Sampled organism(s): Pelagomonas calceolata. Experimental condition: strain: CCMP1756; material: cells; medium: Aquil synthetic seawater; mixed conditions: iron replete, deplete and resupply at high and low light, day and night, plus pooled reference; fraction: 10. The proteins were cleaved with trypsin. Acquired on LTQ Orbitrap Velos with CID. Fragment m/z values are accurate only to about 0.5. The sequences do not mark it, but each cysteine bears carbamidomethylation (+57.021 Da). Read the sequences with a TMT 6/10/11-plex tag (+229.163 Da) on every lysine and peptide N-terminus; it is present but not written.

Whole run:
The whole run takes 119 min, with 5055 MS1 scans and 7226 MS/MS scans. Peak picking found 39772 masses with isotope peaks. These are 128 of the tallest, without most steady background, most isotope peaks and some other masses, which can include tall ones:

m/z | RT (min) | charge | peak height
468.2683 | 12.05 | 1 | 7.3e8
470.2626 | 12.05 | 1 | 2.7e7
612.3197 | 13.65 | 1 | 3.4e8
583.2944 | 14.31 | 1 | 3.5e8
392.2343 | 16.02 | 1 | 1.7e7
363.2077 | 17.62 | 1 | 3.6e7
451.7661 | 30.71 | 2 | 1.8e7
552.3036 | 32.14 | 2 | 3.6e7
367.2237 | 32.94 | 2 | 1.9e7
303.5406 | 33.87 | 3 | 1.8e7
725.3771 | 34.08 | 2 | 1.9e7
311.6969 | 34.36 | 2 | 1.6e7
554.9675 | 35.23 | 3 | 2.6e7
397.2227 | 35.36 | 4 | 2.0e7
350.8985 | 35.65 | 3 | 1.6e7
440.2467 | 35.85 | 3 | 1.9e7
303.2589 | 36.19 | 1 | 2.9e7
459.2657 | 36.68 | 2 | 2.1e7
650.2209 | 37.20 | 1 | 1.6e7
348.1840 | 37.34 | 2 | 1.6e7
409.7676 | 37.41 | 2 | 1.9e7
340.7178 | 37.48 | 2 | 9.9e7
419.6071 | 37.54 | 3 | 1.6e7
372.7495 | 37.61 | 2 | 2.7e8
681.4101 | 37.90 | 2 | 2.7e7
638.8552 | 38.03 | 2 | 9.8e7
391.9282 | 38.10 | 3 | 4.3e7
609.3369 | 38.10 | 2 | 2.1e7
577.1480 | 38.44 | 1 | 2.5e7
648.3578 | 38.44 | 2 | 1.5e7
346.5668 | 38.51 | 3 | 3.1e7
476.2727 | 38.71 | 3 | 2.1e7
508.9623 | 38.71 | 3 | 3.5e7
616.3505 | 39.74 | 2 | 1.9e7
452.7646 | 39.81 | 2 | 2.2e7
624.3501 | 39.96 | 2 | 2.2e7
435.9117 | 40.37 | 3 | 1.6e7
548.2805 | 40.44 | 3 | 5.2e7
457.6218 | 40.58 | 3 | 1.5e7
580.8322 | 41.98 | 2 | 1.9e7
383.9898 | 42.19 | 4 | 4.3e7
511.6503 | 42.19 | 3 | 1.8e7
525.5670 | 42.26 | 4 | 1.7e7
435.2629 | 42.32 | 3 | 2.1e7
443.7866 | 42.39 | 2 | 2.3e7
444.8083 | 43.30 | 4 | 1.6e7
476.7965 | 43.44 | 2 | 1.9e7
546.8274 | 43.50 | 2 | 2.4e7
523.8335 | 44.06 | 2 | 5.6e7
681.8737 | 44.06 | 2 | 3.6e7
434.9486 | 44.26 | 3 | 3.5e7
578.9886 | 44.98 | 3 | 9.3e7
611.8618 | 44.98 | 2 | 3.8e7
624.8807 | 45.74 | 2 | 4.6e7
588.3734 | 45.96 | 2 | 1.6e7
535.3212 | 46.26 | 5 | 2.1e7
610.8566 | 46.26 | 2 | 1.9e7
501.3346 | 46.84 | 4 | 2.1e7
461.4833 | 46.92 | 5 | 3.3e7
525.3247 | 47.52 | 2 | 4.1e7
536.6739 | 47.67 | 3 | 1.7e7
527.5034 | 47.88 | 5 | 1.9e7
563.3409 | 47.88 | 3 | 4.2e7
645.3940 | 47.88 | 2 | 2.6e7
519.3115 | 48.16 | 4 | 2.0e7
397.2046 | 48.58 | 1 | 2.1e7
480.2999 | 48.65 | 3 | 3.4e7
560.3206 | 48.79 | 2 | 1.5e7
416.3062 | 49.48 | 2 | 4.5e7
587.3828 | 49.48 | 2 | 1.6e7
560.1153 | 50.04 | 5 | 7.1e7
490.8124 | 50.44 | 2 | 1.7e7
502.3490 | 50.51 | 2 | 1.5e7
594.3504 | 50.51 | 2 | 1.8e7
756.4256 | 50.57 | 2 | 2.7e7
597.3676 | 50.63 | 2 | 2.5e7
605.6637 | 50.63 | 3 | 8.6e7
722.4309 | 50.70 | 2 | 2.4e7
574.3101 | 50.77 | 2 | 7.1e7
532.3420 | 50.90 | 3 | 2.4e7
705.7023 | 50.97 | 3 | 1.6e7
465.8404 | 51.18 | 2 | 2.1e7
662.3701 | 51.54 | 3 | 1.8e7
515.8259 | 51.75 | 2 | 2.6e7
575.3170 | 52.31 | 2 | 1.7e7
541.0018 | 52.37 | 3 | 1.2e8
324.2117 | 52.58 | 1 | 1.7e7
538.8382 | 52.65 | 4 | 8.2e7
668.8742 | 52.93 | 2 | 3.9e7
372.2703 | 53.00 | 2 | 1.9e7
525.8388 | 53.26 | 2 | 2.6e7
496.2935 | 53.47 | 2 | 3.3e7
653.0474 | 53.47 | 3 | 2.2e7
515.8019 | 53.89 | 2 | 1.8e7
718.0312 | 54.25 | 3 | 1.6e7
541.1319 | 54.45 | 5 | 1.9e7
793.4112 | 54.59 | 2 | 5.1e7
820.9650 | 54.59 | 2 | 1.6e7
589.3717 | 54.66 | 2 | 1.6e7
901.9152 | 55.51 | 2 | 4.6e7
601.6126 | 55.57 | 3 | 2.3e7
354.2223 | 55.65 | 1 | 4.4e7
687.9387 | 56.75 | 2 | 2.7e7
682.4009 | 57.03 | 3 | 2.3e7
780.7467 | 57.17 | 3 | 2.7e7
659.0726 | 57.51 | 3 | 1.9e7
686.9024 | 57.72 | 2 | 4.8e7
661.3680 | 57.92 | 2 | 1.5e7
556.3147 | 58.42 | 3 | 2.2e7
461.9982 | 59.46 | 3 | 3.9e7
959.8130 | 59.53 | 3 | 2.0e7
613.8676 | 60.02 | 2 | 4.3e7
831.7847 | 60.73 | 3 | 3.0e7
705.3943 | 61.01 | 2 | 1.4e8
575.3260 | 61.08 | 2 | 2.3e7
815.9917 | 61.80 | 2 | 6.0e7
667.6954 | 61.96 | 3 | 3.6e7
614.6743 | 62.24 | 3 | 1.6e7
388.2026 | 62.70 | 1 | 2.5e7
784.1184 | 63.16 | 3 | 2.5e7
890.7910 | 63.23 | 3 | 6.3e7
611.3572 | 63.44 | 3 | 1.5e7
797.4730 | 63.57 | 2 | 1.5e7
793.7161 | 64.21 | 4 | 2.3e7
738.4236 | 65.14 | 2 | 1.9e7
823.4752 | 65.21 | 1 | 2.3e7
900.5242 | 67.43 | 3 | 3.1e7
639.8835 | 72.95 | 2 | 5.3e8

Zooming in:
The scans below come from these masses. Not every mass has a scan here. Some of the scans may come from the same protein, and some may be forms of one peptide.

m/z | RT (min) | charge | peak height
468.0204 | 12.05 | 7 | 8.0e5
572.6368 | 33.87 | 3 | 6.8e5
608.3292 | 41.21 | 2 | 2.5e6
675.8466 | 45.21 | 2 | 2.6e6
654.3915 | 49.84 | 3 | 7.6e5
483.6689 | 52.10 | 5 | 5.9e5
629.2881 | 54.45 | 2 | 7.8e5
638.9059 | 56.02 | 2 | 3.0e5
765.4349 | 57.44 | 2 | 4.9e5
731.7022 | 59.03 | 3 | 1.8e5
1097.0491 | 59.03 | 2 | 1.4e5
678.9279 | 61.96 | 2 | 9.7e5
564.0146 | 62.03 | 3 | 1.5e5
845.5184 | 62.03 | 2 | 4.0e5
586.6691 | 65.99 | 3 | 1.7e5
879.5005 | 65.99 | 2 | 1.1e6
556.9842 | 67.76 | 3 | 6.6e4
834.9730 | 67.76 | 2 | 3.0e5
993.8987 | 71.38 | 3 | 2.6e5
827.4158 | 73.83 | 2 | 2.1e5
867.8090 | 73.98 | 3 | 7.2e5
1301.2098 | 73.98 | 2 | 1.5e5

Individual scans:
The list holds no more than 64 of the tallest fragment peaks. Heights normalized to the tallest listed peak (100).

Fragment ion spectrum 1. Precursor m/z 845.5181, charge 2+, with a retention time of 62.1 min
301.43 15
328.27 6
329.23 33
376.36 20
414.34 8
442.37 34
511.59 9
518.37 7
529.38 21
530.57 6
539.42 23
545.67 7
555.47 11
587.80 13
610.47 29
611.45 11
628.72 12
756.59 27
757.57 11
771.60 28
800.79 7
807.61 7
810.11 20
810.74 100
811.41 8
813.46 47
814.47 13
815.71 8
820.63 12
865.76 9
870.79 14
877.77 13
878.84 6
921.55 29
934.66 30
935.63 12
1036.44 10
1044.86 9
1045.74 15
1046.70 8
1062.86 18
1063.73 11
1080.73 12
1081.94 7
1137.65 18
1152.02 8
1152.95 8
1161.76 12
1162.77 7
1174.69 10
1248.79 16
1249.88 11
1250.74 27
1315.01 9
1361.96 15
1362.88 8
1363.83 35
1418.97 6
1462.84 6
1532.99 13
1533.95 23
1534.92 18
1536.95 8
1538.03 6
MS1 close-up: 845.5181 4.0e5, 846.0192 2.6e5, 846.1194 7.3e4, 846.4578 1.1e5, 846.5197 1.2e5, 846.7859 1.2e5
Best match: VLSVQGGPLAYK
Est. probability: 99%
Annotation: 301.43 [a1], 329.23 [b1], 376.36 [y1], 414.34 [a2], 442.37 [b2], 529.38 [b3], 530.57 [b3 isotope], 539.42 [y2], 610.47 [y3 or b4-H2O], 756.59 [b5], 757.57 [b5 isotope], 813.46 [b6], 814.47 [b6 isotope], 820.63 [y5], 934.66 [y7], 935.63 [y7 isotope], 1062.86 [y8 or b9-H2O], 1080.73 [b9], 1161.76 [y9], 1162.77 [y9 isotope], 1248.79 [y10], 1249.88 [y10 isotope], 1361.96 [y11], 1362.88 [y11 isotope]

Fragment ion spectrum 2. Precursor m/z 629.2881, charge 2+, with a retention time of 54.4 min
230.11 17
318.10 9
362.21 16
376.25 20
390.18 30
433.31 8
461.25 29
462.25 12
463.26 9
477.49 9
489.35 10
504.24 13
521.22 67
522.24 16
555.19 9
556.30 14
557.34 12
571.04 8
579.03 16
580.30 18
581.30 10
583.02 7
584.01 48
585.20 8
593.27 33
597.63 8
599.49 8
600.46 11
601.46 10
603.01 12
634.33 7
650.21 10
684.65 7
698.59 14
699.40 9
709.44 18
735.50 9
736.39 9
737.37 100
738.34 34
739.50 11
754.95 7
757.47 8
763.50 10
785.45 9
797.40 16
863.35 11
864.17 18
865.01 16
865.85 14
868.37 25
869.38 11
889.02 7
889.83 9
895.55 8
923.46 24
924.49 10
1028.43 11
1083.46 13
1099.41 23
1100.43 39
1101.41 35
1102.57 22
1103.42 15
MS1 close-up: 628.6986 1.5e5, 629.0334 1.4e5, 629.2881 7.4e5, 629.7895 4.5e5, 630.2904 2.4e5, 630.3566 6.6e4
Best match: CAFEWCR
Est. probability: 99%
Annotation: 318.10 [y2-NH3], 362.21 [a1], 390.18 [b1], 433.31 [a2], 461.25 [b2], 462.25 [b2 isotope], 504.24 [y3-NH3], 521.22 [y3], 522.24 [y3 isotope], 580.30 [a3], 650.21 [y4], 737.37 [b4], 738.34 [b4 isotope], 797.40 [y5], 868.37 [y6], 869.38 [y6 isotope], 895.55 [a5], 923.46 [b5], 924.49 [b5 isotope], 1083.46 [b6]

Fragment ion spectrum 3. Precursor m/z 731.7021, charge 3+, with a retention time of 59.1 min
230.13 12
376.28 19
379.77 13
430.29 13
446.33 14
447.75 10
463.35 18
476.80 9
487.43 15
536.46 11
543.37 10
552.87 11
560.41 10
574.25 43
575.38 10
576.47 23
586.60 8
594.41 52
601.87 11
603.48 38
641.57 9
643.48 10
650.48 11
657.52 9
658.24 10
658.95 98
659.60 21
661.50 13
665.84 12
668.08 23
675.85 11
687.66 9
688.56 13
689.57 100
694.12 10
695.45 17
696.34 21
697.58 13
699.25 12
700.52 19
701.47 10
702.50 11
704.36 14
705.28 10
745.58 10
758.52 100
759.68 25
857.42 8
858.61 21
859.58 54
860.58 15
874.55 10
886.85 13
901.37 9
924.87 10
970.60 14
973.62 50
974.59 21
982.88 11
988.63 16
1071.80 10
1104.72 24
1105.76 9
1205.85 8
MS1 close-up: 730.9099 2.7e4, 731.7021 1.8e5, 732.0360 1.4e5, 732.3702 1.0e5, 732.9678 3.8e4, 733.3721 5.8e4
Best match: LEADSLDMTETPSQGTLR
Est. probability: 99%
Annotation: 379.77 [y7++], 446.33 [y4], 543.37 [b3], 574.25 [y5], 575.38 [y5 isotope], 594.41 [b9-H2O++], 603.48 [b9++], 643.48 [y6-H2O], 658.95 [b10-H2O++], 661.50 [y6], 668.08 [b10++], 745.58 [b5], 758.52 [y7], 759.68 [y7 isotope], 858.61 [b6], 859.58 [y8], 860.58 [y8 isotope], 874.55 [b14++], 973.62 [b7], 974.59 [b7 isotope], 988.63 [y9], 1104.72 [b8], 1105.76 [b8 isotope], 1205.85 [b9]

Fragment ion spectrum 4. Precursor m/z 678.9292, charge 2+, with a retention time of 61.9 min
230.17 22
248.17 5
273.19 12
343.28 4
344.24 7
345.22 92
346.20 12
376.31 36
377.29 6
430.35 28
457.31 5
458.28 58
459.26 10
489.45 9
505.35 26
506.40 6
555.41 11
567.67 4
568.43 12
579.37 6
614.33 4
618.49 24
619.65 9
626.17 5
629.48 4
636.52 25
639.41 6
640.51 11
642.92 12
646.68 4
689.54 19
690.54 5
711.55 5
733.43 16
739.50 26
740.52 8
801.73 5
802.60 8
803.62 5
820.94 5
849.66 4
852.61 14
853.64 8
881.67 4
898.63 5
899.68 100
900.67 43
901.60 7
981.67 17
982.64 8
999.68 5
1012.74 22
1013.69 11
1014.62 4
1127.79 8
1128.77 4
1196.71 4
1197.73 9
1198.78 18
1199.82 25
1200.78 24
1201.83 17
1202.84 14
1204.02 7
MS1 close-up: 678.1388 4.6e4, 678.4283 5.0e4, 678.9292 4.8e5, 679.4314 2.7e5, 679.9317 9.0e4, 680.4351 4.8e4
Best match: DLPLALEK
Est. probability: 99%
Annotation: 345.22 [b1], 376.31 [y1], 377.29 [y1 isotope], 430.35 [a2], 458.28 [b2], 459.26 [b2 isotope], 505.35 [y2], 506.40 [y2 isotope], 555.41 [b3], 618.49 [y3], 619.65 [y3 isotope], 640.51 [a4], 689.54 [y4], 690.54 [y4 isotope], 711.55 [a5], 739.50 [b5], 740.52 [b5 isotope], 802.60 [y5], 803.62 [y5 isotope], 852.61 [b6], 853.64 [b6 isotope], 881.67 [y6-H2O], 899.68 [y6], 900.67 [y6 isotope], 981.67 [b7], 982.64 [b7 isotope], 1012.74 [y7], 1013.69 [y7 isotope]

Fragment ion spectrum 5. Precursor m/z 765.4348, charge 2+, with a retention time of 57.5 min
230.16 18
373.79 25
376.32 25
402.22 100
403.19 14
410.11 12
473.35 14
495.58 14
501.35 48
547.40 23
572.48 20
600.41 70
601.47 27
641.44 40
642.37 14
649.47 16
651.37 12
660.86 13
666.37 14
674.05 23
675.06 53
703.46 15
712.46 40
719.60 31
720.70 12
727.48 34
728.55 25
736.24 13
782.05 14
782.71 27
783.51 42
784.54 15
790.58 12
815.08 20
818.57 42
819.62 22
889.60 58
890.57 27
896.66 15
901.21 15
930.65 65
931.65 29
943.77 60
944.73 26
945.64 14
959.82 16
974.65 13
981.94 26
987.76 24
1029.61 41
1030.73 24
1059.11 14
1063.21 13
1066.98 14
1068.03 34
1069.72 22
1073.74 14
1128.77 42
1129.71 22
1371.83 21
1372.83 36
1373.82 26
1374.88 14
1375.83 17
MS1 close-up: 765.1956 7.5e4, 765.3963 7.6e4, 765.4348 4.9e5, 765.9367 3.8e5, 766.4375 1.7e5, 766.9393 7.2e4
Best match: GDVVFAAPAIQGR
Est. probability: 99%
Annotation: 402.22 [b2], 403.19 [b2 isotope], 473.35 [y4 or a3], 501.35 [b3], 572.48 [a4], 600.41 [b4], 601.47 [b4 isotope], 641.44 [y6], 642.37 [y6 isotope], 712.46 [y7], 783.51 [y8], 784.54 [y8 isotope], 818.57 [b6], 819.62 [b6 isotope], 889.60 [b7], 890.57 [b7 isotope], 930.65 [y9], 931.65 [y9 isotope], 1029.61 [y10], 1030.73 [y10 isotope], 1128.77 [y11], 1129.71 [y11 isotope]

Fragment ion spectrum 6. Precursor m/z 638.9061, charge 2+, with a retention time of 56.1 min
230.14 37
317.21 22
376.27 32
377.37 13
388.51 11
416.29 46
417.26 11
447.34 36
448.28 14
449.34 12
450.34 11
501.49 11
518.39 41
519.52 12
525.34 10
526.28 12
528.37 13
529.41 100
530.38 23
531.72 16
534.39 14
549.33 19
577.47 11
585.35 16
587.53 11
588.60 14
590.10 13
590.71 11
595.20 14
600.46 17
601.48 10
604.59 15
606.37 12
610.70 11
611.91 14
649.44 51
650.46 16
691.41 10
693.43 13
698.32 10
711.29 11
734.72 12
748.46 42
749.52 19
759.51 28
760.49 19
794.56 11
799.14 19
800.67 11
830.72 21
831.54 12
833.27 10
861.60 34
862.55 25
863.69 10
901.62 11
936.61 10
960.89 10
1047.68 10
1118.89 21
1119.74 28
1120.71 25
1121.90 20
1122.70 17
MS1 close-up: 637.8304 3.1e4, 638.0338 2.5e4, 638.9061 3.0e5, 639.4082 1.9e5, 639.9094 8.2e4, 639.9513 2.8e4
Best match: SVLVMAAK
Est. probability: 99%
Annotation: 317.21 [b1], 376.27 [y1], 416.29 [b2], 417.26 [b2 isotope], 447.34 [y2], 448.28 [y2 isotope], 501.49 [a3], 518.39 [y3], 519.52 [y3 isotope], 529.41 [b3], 530.38 [b3 isotope], 649.44 [y4], 650.46 [y4 isotope], 748.46 [y5], 749.52 [y5 isotope], 759.51 [b5], 861.60 [y6], 901.62 [b7]

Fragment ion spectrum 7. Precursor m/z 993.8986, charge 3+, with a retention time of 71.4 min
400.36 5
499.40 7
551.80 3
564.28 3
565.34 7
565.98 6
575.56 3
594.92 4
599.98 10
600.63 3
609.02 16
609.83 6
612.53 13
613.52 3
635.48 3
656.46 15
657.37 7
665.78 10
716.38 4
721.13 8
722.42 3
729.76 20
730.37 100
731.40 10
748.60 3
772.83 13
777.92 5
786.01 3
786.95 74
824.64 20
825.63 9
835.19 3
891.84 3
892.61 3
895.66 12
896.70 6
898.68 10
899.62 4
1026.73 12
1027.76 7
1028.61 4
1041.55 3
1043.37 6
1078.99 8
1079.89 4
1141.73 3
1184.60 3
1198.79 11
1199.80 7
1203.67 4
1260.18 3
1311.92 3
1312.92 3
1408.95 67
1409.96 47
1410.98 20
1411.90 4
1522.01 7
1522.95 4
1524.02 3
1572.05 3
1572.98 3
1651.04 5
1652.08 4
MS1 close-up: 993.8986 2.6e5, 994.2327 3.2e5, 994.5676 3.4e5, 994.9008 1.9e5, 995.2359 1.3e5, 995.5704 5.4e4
Best match: VAVLPDAPHSIEIPIGDGAPLILETGR
Est. probability: 99%
Annotation: 400.36 [b2], 499.40 [b3], 575.56 [y5], 599.98 [y12++ or b10-H2O++], 609.02 [b10++], 612.53 [b4], 613.52 [b4 isotope], 656.46 [y13++], 665.78 [b11++], 730.37 [b12++], 786.95 [b13++], 824.64 [b6], 825.63 [b6 isotope], 835.19 [b14++], 891.84 [b15++], 895.66 [b7], 896.70 [b7 isotope], 898.68 [y8], 899.62 [y8 isotope], 1026.73 [y10], 1027.76 [y10 isotope], 1043.37 [y20++], 1141.73 [y11], 1198.79 [y12], 1199.80 [y12 isotope], 1408.95 [y14], 1409.96 [y14 isotope], 1522.01 [y15], 1522.95 [y15 isotope], 1572.05 [b13], 1572.98 [b13 isotope]

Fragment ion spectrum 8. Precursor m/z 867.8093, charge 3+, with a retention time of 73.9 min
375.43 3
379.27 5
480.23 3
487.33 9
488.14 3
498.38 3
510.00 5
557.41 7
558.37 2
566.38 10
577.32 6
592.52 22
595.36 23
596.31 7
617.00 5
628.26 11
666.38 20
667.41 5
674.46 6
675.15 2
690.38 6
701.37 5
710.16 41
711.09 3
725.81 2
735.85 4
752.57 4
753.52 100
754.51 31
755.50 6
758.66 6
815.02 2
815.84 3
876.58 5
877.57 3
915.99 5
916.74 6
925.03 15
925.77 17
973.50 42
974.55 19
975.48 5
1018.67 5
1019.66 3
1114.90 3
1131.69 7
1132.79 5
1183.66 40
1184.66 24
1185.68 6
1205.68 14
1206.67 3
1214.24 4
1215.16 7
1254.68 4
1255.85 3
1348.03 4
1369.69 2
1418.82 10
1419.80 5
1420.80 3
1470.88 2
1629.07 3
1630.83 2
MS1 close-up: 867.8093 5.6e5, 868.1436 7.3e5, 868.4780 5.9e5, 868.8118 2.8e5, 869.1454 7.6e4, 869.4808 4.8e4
Best match: LDVPVPPALTDAPLPWDEASIR
Est. probability: 99%
Annotation: 487.33 [y8++], 557.41 [b3], 566.38 [b9++], 592.52 [y10++], 628.26 [y11++], 674.46 [b11++], 690.38 [y6], 710.16 [b12++], 735.85 [y13++], 753.52 [b5], 754.51 [b5 isotope], 758.66 [b13++], 815.02 [b14++], 915.99 [y17-H2O++], 925.03 [y17++], 973.50 [y8], 1018.67 [b8], 1019.66 [b8 isotope], 1131.69 [b9], 1132.79 [b9 isotope], 1183.66 [y10], 1184.66 [y10 isotope], 1214.24 [b21++], 1254.68 [y11], 1255.85 [y11 isotope], 1369.69 [y12], 1418.82 [b12], 1419.80 [b12 isotope], 1470.88 [y13], 1629.07 [b14]

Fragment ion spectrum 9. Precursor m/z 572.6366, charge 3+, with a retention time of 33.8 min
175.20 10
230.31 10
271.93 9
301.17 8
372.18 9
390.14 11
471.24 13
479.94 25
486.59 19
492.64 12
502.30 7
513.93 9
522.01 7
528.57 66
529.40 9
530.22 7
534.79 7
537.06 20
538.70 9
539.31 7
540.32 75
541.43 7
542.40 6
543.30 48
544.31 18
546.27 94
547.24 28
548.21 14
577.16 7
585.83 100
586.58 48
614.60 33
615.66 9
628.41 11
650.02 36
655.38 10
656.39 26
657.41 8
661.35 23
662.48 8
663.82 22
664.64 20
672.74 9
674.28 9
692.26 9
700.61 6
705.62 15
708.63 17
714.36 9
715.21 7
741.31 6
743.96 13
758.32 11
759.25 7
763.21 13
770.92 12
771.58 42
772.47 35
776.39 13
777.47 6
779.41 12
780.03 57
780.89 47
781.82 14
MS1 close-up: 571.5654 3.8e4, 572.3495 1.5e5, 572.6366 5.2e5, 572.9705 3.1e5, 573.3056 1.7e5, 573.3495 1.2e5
Best match: AANGIQRDDGVTNR
Est. probability: 99%
Annotation: 175.20 [y1], 301.17 [b1], 372.18 [b2 or y3-H2O], 390.14 [y3], 471.24 [y4-H2O or b7++], 528.57 [b8++], 543.30 [b4], 544.31 [b4 isotope], 546.27 [y5], 547.24 [y5 isotope], 585.83 [b9++], 614.60 [b10++], 628.41 [a5], 656.39 [b5], 657.41 [b5 isotope], 661.35 [y6], 662.48 [y6 isotope], 663.82 [b11++ or y12-H2O++], 672.74 [y12++], 708.63 [y13++], 714.36 [b12++], 771.58 [b13++], 776.39 [y7], 777.47 [y7 isotope]

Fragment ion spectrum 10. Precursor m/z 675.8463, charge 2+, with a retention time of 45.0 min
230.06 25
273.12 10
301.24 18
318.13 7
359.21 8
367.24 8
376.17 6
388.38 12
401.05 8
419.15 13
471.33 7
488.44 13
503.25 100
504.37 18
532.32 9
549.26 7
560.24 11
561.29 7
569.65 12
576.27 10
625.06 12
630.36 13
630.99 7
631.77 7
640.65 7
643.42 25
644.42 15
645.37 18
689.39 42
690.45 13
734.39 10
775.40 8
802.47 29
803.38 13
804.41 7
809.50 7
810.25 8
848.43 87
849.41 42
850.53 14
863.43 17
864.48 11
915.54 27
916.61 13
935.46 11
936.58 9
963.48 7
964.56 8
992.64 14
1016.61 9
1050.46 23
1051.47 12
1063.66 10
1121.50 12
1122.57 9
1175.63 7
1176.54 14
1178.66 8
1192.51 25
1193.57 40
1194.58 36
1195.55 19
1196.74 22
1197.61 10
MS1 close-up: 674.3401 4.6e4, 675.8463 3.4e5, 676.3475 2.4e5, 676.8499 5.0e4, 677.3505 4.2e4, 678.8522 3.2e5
Best match: ASDGEILTCR
Est. probability: 99%
Annotation: 301.24 [b1], 318.13 [y2-NH3], 388.38 [b2], 419.15 [y3-NH3], 503.25 [b3], 504.37 [b3 isotope], 532.32 [a4 or y4-NH3], 549.26 [y4], 560.24 [b4], 645.37 [y5-NH3], 689.39 [b5], 690.45 [b5 isotope], 802.47 [b6], 803.38 [b6 isotope], 848.43 [y7], 849.41 [y7 isotope], 915.54 [b7], 916.61 [b7 isotope], 963.48 [y8], 1016.61 [b8], 1050.46 [y9], 1051.47 [y9 isotope], 1176.54 [b9]

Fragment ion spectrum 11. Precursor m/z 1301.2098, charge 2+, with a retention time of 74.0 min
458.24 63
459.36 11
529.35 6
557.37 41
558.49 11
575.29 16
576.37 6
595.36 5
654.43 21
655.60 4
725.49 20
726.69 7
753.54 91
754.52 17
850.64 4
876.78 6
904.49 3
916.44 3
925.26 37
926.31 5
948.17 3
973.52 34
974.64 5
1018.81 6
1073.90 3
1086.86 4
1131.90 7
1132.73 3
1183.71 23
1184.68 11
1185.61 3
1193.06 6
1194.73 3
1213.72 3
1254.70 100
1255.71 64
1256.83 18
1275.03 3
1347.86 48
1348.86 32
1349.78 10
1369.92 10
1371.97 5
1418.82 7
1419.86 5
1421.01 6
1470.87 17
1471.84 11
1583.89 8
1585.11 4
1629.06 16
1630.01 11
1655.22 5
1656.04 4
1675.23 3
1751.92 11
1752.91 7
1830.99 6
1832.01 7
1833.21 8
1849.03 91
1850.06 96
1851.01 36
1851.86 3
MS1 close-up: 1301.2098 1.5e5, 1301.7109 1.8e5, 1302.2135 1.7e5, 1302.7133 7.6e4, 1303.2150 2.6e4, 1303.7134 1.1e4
Same neutral mass as scan 8, at another charge and at about the same time. The peaks in common include scan 8's b12, b14, y8, y10, y11, y12, y13 and y17++.
Best match: LDVPVPPALTDAPLPWDEASIR
Est. probability: 99%
Annotation: 458.24 [b2], 459.36 [b2 isotope], 529.35 [a3], 557.37 [b3], 558.49 [b3 isotope], 575.29 [y5], 576.37 [y5 isotope], 654.43 [b4], 655.60 [b4 isotope], 725.49 [a5], 753.54 [b5], 754.52 [b5 isotope], 850.64 [b6], 925.26 [y17++], 973.52 [y8], 1018.81 [b8], 1131.90 [b9], 1132.73 [b9 isotope], 1183.71 [y10], 1184.68 [y10 isotope], 1254.70 [y11], 1255.71 [y11 isotope], 1347.86 [b11], 1348.86 [b11 isotope], 1369.92 [y12], 1418.82 [b12], 1419.86 [b12 isotope], 1470.87 [y13], 1471.84 [y13 isotope], 1583.89 [y14], 1629.06 [b14], 1630.01 [b14 isotope], 1751.92 [y16], 1752.91 [y16 isotope], 1830.99 [y17-H2O], 1849.03 [y17], 1850.06 [y17 isotope]

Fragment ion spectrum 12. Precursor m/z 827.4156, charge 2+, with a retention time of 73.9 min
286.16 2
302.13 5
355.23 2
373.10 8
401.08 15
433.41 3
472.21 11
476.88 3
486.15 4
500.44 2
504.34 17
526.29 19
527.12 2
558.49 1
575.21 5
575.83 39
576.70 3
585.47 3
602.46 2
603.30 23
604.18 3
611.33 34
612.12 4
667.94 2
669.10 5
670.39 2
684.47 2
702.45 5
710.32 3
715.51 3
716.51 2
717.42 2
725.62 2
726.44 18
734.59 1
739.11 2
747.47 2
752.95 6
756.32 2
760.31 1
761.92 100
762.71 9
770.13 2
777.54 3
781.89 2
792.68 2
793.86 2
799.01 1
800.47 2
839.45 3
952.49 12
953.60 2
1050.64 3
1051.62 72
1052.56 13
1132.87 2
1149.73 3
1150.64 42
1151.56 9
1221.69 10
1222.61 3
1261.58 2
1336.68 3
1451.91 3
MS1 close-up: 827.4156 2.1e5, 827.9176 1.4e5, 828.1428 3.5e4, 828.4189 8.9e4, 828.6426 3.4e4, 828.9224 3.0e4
Best match: YGMEELVVADDAL
Est. probability: 99%
Annotation: 504.34 [y5], 585.47 [y6-H2O], 603.30 [y6], 604.18 [y6 isotope], 684.47 [y7-H2O], 702.45 [y7], 710.32 [b4], 839.45 [b5], 952.49 [b6], 953.60 [b6 isotope], 1051.62 [b7], 1052.56 [b7 isotope], 1150.64 [b8], 1151.56 [b8 isotope], 1221.69 [b9], 1222.61 [b9 isotope], 1336.68 [b10], 1451.91 [b11]

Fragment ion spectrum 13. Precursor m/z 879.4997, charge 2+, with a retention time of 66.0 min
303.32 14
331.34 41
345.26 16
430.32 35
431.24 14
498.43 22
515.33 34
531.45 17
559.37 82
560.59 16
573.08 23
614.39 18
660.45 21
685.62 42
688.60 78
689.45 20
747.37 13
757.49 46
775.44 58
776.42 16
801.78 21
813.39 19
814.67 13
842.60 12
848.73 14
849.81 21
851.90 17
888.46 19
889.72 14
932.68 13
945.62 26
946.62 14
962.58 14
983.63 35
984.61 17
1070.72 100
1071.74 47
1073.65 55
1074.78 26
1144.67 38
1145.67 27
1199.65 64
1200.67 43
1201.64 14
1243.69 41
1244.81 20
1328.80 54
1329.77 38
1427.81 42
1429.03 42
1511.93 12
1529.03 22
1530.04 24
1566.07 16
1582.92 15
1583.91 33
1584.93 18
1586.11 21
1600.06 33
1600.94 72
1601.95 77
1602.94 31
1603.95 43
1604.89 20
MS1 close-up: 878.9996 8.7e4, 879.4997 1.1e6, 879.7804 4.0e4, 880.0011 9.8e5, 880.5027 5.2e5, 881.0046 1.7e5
Best match: TVEESLGQAVGLGLR
Est. probability: 99%
Annotation: 303.32 [a1], 331.34 [b1], 345.26 [y3], 430.32 [b2], 431.24 [b2 isotope], 498.43 [y5-NH3], 515.33 [y5], 531.45 [a3], 559.37 [b3], 614.39 [y6], 660.45 [a4], 685.62 [y7], 688.60 [b4], 689.45 [b4 isotope], 747.37 [a5], 757.49 [b5-H2O], 775.44 [b5], 776.42 [b5 isotope], 813.39 [y8], 888.46 [b6], 945.62 [b7], 946.62 [b7 isotope], 983.63 [y10], 984.61 [y10 isotope], 1070.72 [y11], 1071.74 [y11 isotope], 1073.65 [b8], 1074.78 [b8 isotope], 1144.67 [b9], 1145.67 [b9 isotope], 1199.65 [y12], 1200.67 [y12 isotope], 1243.69 [b10], 1244.81 [b10 isotope], 1328.80 [y13], 1329.77 [y13 isotope], 1427.81 [y14], 1583.91 [b14], 1584.93 [b14 isotope]

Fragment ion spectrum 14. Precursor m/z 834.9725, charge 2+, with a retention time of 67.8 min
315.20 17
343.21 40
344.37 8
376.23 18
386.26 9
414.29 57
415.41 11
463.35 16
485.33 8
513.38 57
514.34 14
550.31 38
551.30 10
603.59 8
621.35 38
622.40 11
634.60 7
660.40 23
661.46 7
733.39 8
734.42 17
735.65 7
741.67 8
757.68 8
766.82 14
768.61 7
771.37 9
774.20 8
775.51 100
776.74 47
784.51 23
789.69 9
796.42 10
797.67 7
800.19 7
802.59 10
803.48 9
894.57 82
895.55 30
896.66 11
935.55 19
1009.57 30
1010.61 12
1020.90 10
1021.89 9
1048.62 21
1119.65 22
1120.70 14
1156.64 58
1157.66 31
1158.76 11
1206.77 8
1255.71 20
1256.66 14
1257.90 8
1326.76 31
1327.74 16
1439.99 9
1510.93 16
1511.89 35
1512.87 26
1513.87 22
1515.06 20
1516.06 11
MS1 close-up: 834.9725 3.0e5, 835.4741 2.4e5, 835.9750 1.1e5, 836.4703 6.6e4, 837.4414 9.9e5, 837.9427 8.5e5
Best match: LAVFDCLASSK
Est. probability: 99%
Annotation: 315.20 [a1], 343.21 [b1], 376.23 [y1], 386.26 [a2], 414.29 [b2], 415.41 [b2 isotope], 463.35 [y2], 485.33 [a3], 513.38 [b3], 514.34 [b3 isotope], 550.31 [y3], 551.30 [y3 isotope], 621.35 [y4], 622.40 [y4 isotope], 660.40 [b4], 661.46 [b4 isotope], 734.42 [y5], 775.51 [b5], 894.57 [y6], 895.55 [y6 isotope], 935.55 [b6], 1009.57 [y7], 1010.61 [y7 isotope], 1048.62 [b7], 1119.65 [b8], 1120.70 [b8 isotope], 1156.64 [y8], 1157.66 [y8 isotope], 1206.77 [b9], 1255.71 [y9], 1256.66 [y9 isotope], 1326.76 [y10], 1327.74 [y10 isotope]

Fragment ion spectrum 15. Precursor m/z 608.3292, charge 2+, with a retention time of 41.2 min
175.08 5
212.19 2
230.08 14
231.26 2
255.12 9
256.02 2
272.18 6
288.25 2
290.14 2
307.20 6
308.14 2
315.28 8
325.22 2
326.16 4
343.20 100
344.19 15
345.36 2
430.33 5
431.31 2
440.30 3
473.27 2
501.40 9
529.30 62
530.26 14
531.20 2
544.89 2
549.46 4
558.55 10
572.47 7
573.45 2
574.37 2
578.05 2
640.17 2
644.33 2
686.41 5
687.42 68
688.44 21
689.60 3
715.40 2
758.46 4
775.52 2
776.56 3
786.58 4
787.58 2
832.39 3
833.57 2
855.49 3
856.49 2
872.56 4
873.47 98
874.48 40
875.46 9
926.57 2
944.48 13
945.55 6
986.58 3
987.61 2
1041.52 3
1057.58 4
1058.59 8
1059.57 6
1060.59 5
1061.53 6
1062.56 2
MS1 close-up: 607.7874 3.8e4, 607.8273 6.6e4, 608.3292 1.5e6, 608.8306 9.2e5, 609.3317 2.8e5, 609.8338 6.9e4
Best match: ISAADADAPR
Est. probability: 99%
Annotation: 175.08 [y1], 255.12 [y2-NH3], 272.18 [y2], 315.28 [a1], 325.22 [y3-H2O], 326.16 [y3-NH3], 343.20 [y3], 430.33 [b2], 431.31 [b2 isotope], 440.30 [y4-H2O], 501.40 [b3], 529.30 [y5], 530.26 [y5 isotope], 572.47 [b4], 573.45 [b4 isotope], 644.33 [y6], 687.42 [b5], 688.44 [b5 isotope], 715.40 [y7], 758.46 [b6], 873.47 [y9], 874.48 [y9 isotope], 944.48 [b8], 945.55 [b8 isotope], 1041.52 [b9]

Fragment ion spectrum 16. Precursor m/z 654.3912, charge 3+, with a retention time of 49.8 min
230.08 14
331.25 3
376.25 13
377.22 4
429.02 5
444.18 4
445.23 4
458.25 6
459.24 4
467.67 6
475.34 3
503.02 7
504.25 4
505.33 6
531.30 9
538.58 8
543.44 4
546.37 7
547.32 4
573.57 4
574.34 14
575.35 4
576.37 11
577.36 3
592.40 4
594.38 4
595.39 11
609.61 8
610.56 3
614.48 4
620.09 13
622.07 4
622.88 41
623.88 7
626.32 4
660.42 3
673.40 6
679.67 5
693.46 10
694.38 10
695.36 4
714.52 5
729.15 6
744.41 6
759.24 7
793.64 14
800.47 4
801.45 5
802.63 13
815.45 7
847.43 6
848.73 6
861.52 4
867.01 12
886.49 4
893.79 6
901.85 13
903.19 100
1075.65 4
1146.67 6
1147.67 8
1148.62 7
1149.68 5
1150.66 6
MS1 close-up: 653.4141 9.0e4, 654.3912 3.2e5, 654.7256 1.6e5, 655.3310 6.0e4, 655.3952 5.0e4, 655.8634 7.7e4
Best match: GASEVAAAAAKAEK
Est. probability: 99%
Annotation: 376.25 [y1], 377.22 [y1 isotope], 505.33 [y2], 538.58 [y6++], 574.34 [b4], 575.35 [b4 isotope], 576.37 [y3], 577.36 [y3 isotope], 609.61 [y8++], 673.40 [b5], 693.46 [b11++], 729.15 [b12++], 744.41 [b6], 793.64 [b13++ or y12-H2O++], 802.63 [y12++], 815.45 [b7], 886.49 [b8], 1075.65 [y6], 1146.67 [y7]

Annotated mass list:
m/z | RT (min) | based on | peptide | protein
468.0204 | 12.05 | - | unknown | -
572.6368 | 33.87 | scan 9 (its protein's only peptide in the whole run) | AANGIQRDDGVTNR | Uncharacterized protein (A0A8J2X5D7) (rests on one peptide)
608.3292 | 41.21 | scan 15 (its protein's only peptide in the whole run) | ISAADADAPR | Enhancer of mRNA-decapping protein 4 C-terminal domain-containing protein (A0A8J2SZC1) (rests on one peptide)
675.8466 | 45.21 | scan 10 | ASDGEILTCR | polyribonucleotide nucleotidyltransferase (A0A8J2SHL9)
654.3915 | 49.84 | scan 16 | GASEVAAAAAKAEK | STAS domain-containing protein (A0A8J2SWP3)
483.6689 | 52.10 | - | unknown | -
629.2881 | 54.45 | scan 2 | CAFEWCR | C2H2-type domain-containing protein (A0A8J2SB26)
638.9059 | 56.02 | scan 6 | SVLVMAAK | STAS domain-containing protein (A0A8J2SWP3)
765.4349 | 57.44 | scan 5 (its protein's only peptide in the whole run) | GDVVFAAPAIQGR | Cytochrome P450 (A0A8J2SKN8) (rests on one peptide)
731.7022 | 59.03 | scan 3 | LEADSLDMTETPSQGTLR | STAS domain-containing protein (A0A8J2SWP3)
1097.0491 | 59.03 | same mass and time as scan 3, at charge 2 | LEADSLDMTETPSQGTLR | STAS domain-containing protein (A0A8J2SWP3)
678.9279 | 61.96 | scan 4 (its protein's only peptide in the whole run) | DLPLALEK | Uncharacterized protein (A0A7S4A6P3) (rests on one peptide)
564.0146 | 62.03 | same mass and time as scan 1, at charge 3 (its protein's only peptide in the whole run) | VLSVQGGPLAYK | Mercuric reductase (A0A7S4A7W2) (rests on one peptide)
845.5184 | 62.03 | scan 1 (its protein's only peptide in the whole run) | VLSVQGGPLAYK | Mercuric reductase (A0A7S4A7W2) (rests on one peptide)
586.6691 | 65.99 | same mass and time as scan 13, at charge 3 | TVEESLGQAVGLGLR | STAS domain-containing protein (A0A8J2SWP3)
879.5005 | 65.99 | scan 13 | TVEESLGQAVGLGLR | STAS domain-containing protein (A0A8J2SWP3)
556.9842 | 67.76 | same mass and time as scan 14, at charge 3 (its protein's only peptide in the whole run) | LAVFDCLASSK | SHOCT domain-containing protein (A0A8J2WZN4) (rests on one peptide)
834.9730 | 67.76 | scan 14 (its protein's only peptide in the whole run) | LAVFDCLASSK | SHOCT domain-containing protein (A0A8J2WZN4) (rests on one peptide)
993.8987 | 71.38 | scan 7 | VAVLPDAPHSIEIPIGDGAPLILETGR | polyribonucleotide nucleotidyltransferase (A0A8J2SHL9)
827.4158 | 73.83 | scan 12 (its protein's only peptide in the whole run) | YGMEELVVADDAL | Uncharacterized protein (A0A7S4A6I8) (rests on one peptide)
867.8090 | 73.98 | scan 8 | LDVPVPPALTDAPLPWDEASIR | C2H2-type domain-containing protein (A0A8J2SB26)
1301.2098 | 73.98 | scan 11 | LDVPVPPALTDAPLPWDEASIR | C2H2-type domain-containing protein (A0A8J2SB26)

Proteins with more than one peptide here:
- Scans 2, 8 and 11: 2 peptides of C2H2-type domain-containing protein (PECAL_2P15390, A0A8J2SB26). These scans cover residues 217-238 and 552-558 of its 714 residues.
- Scans 3, 6, 13 and 16: 4 peptides of STAS domain-containing protein (PECAL_4P20290, A0A8J2SWP3). These scans cover residues 43-57, 713-730, 749-756 and 911-924 of its 930 residues.
- Scans 7 and 10: 2 peptides of polyribonucleotide nucleotidyltransferase (PECAL_3P19620, A0A8J2SHL9). These scans cover residues 27-53 and 115-124 of its 757 residues.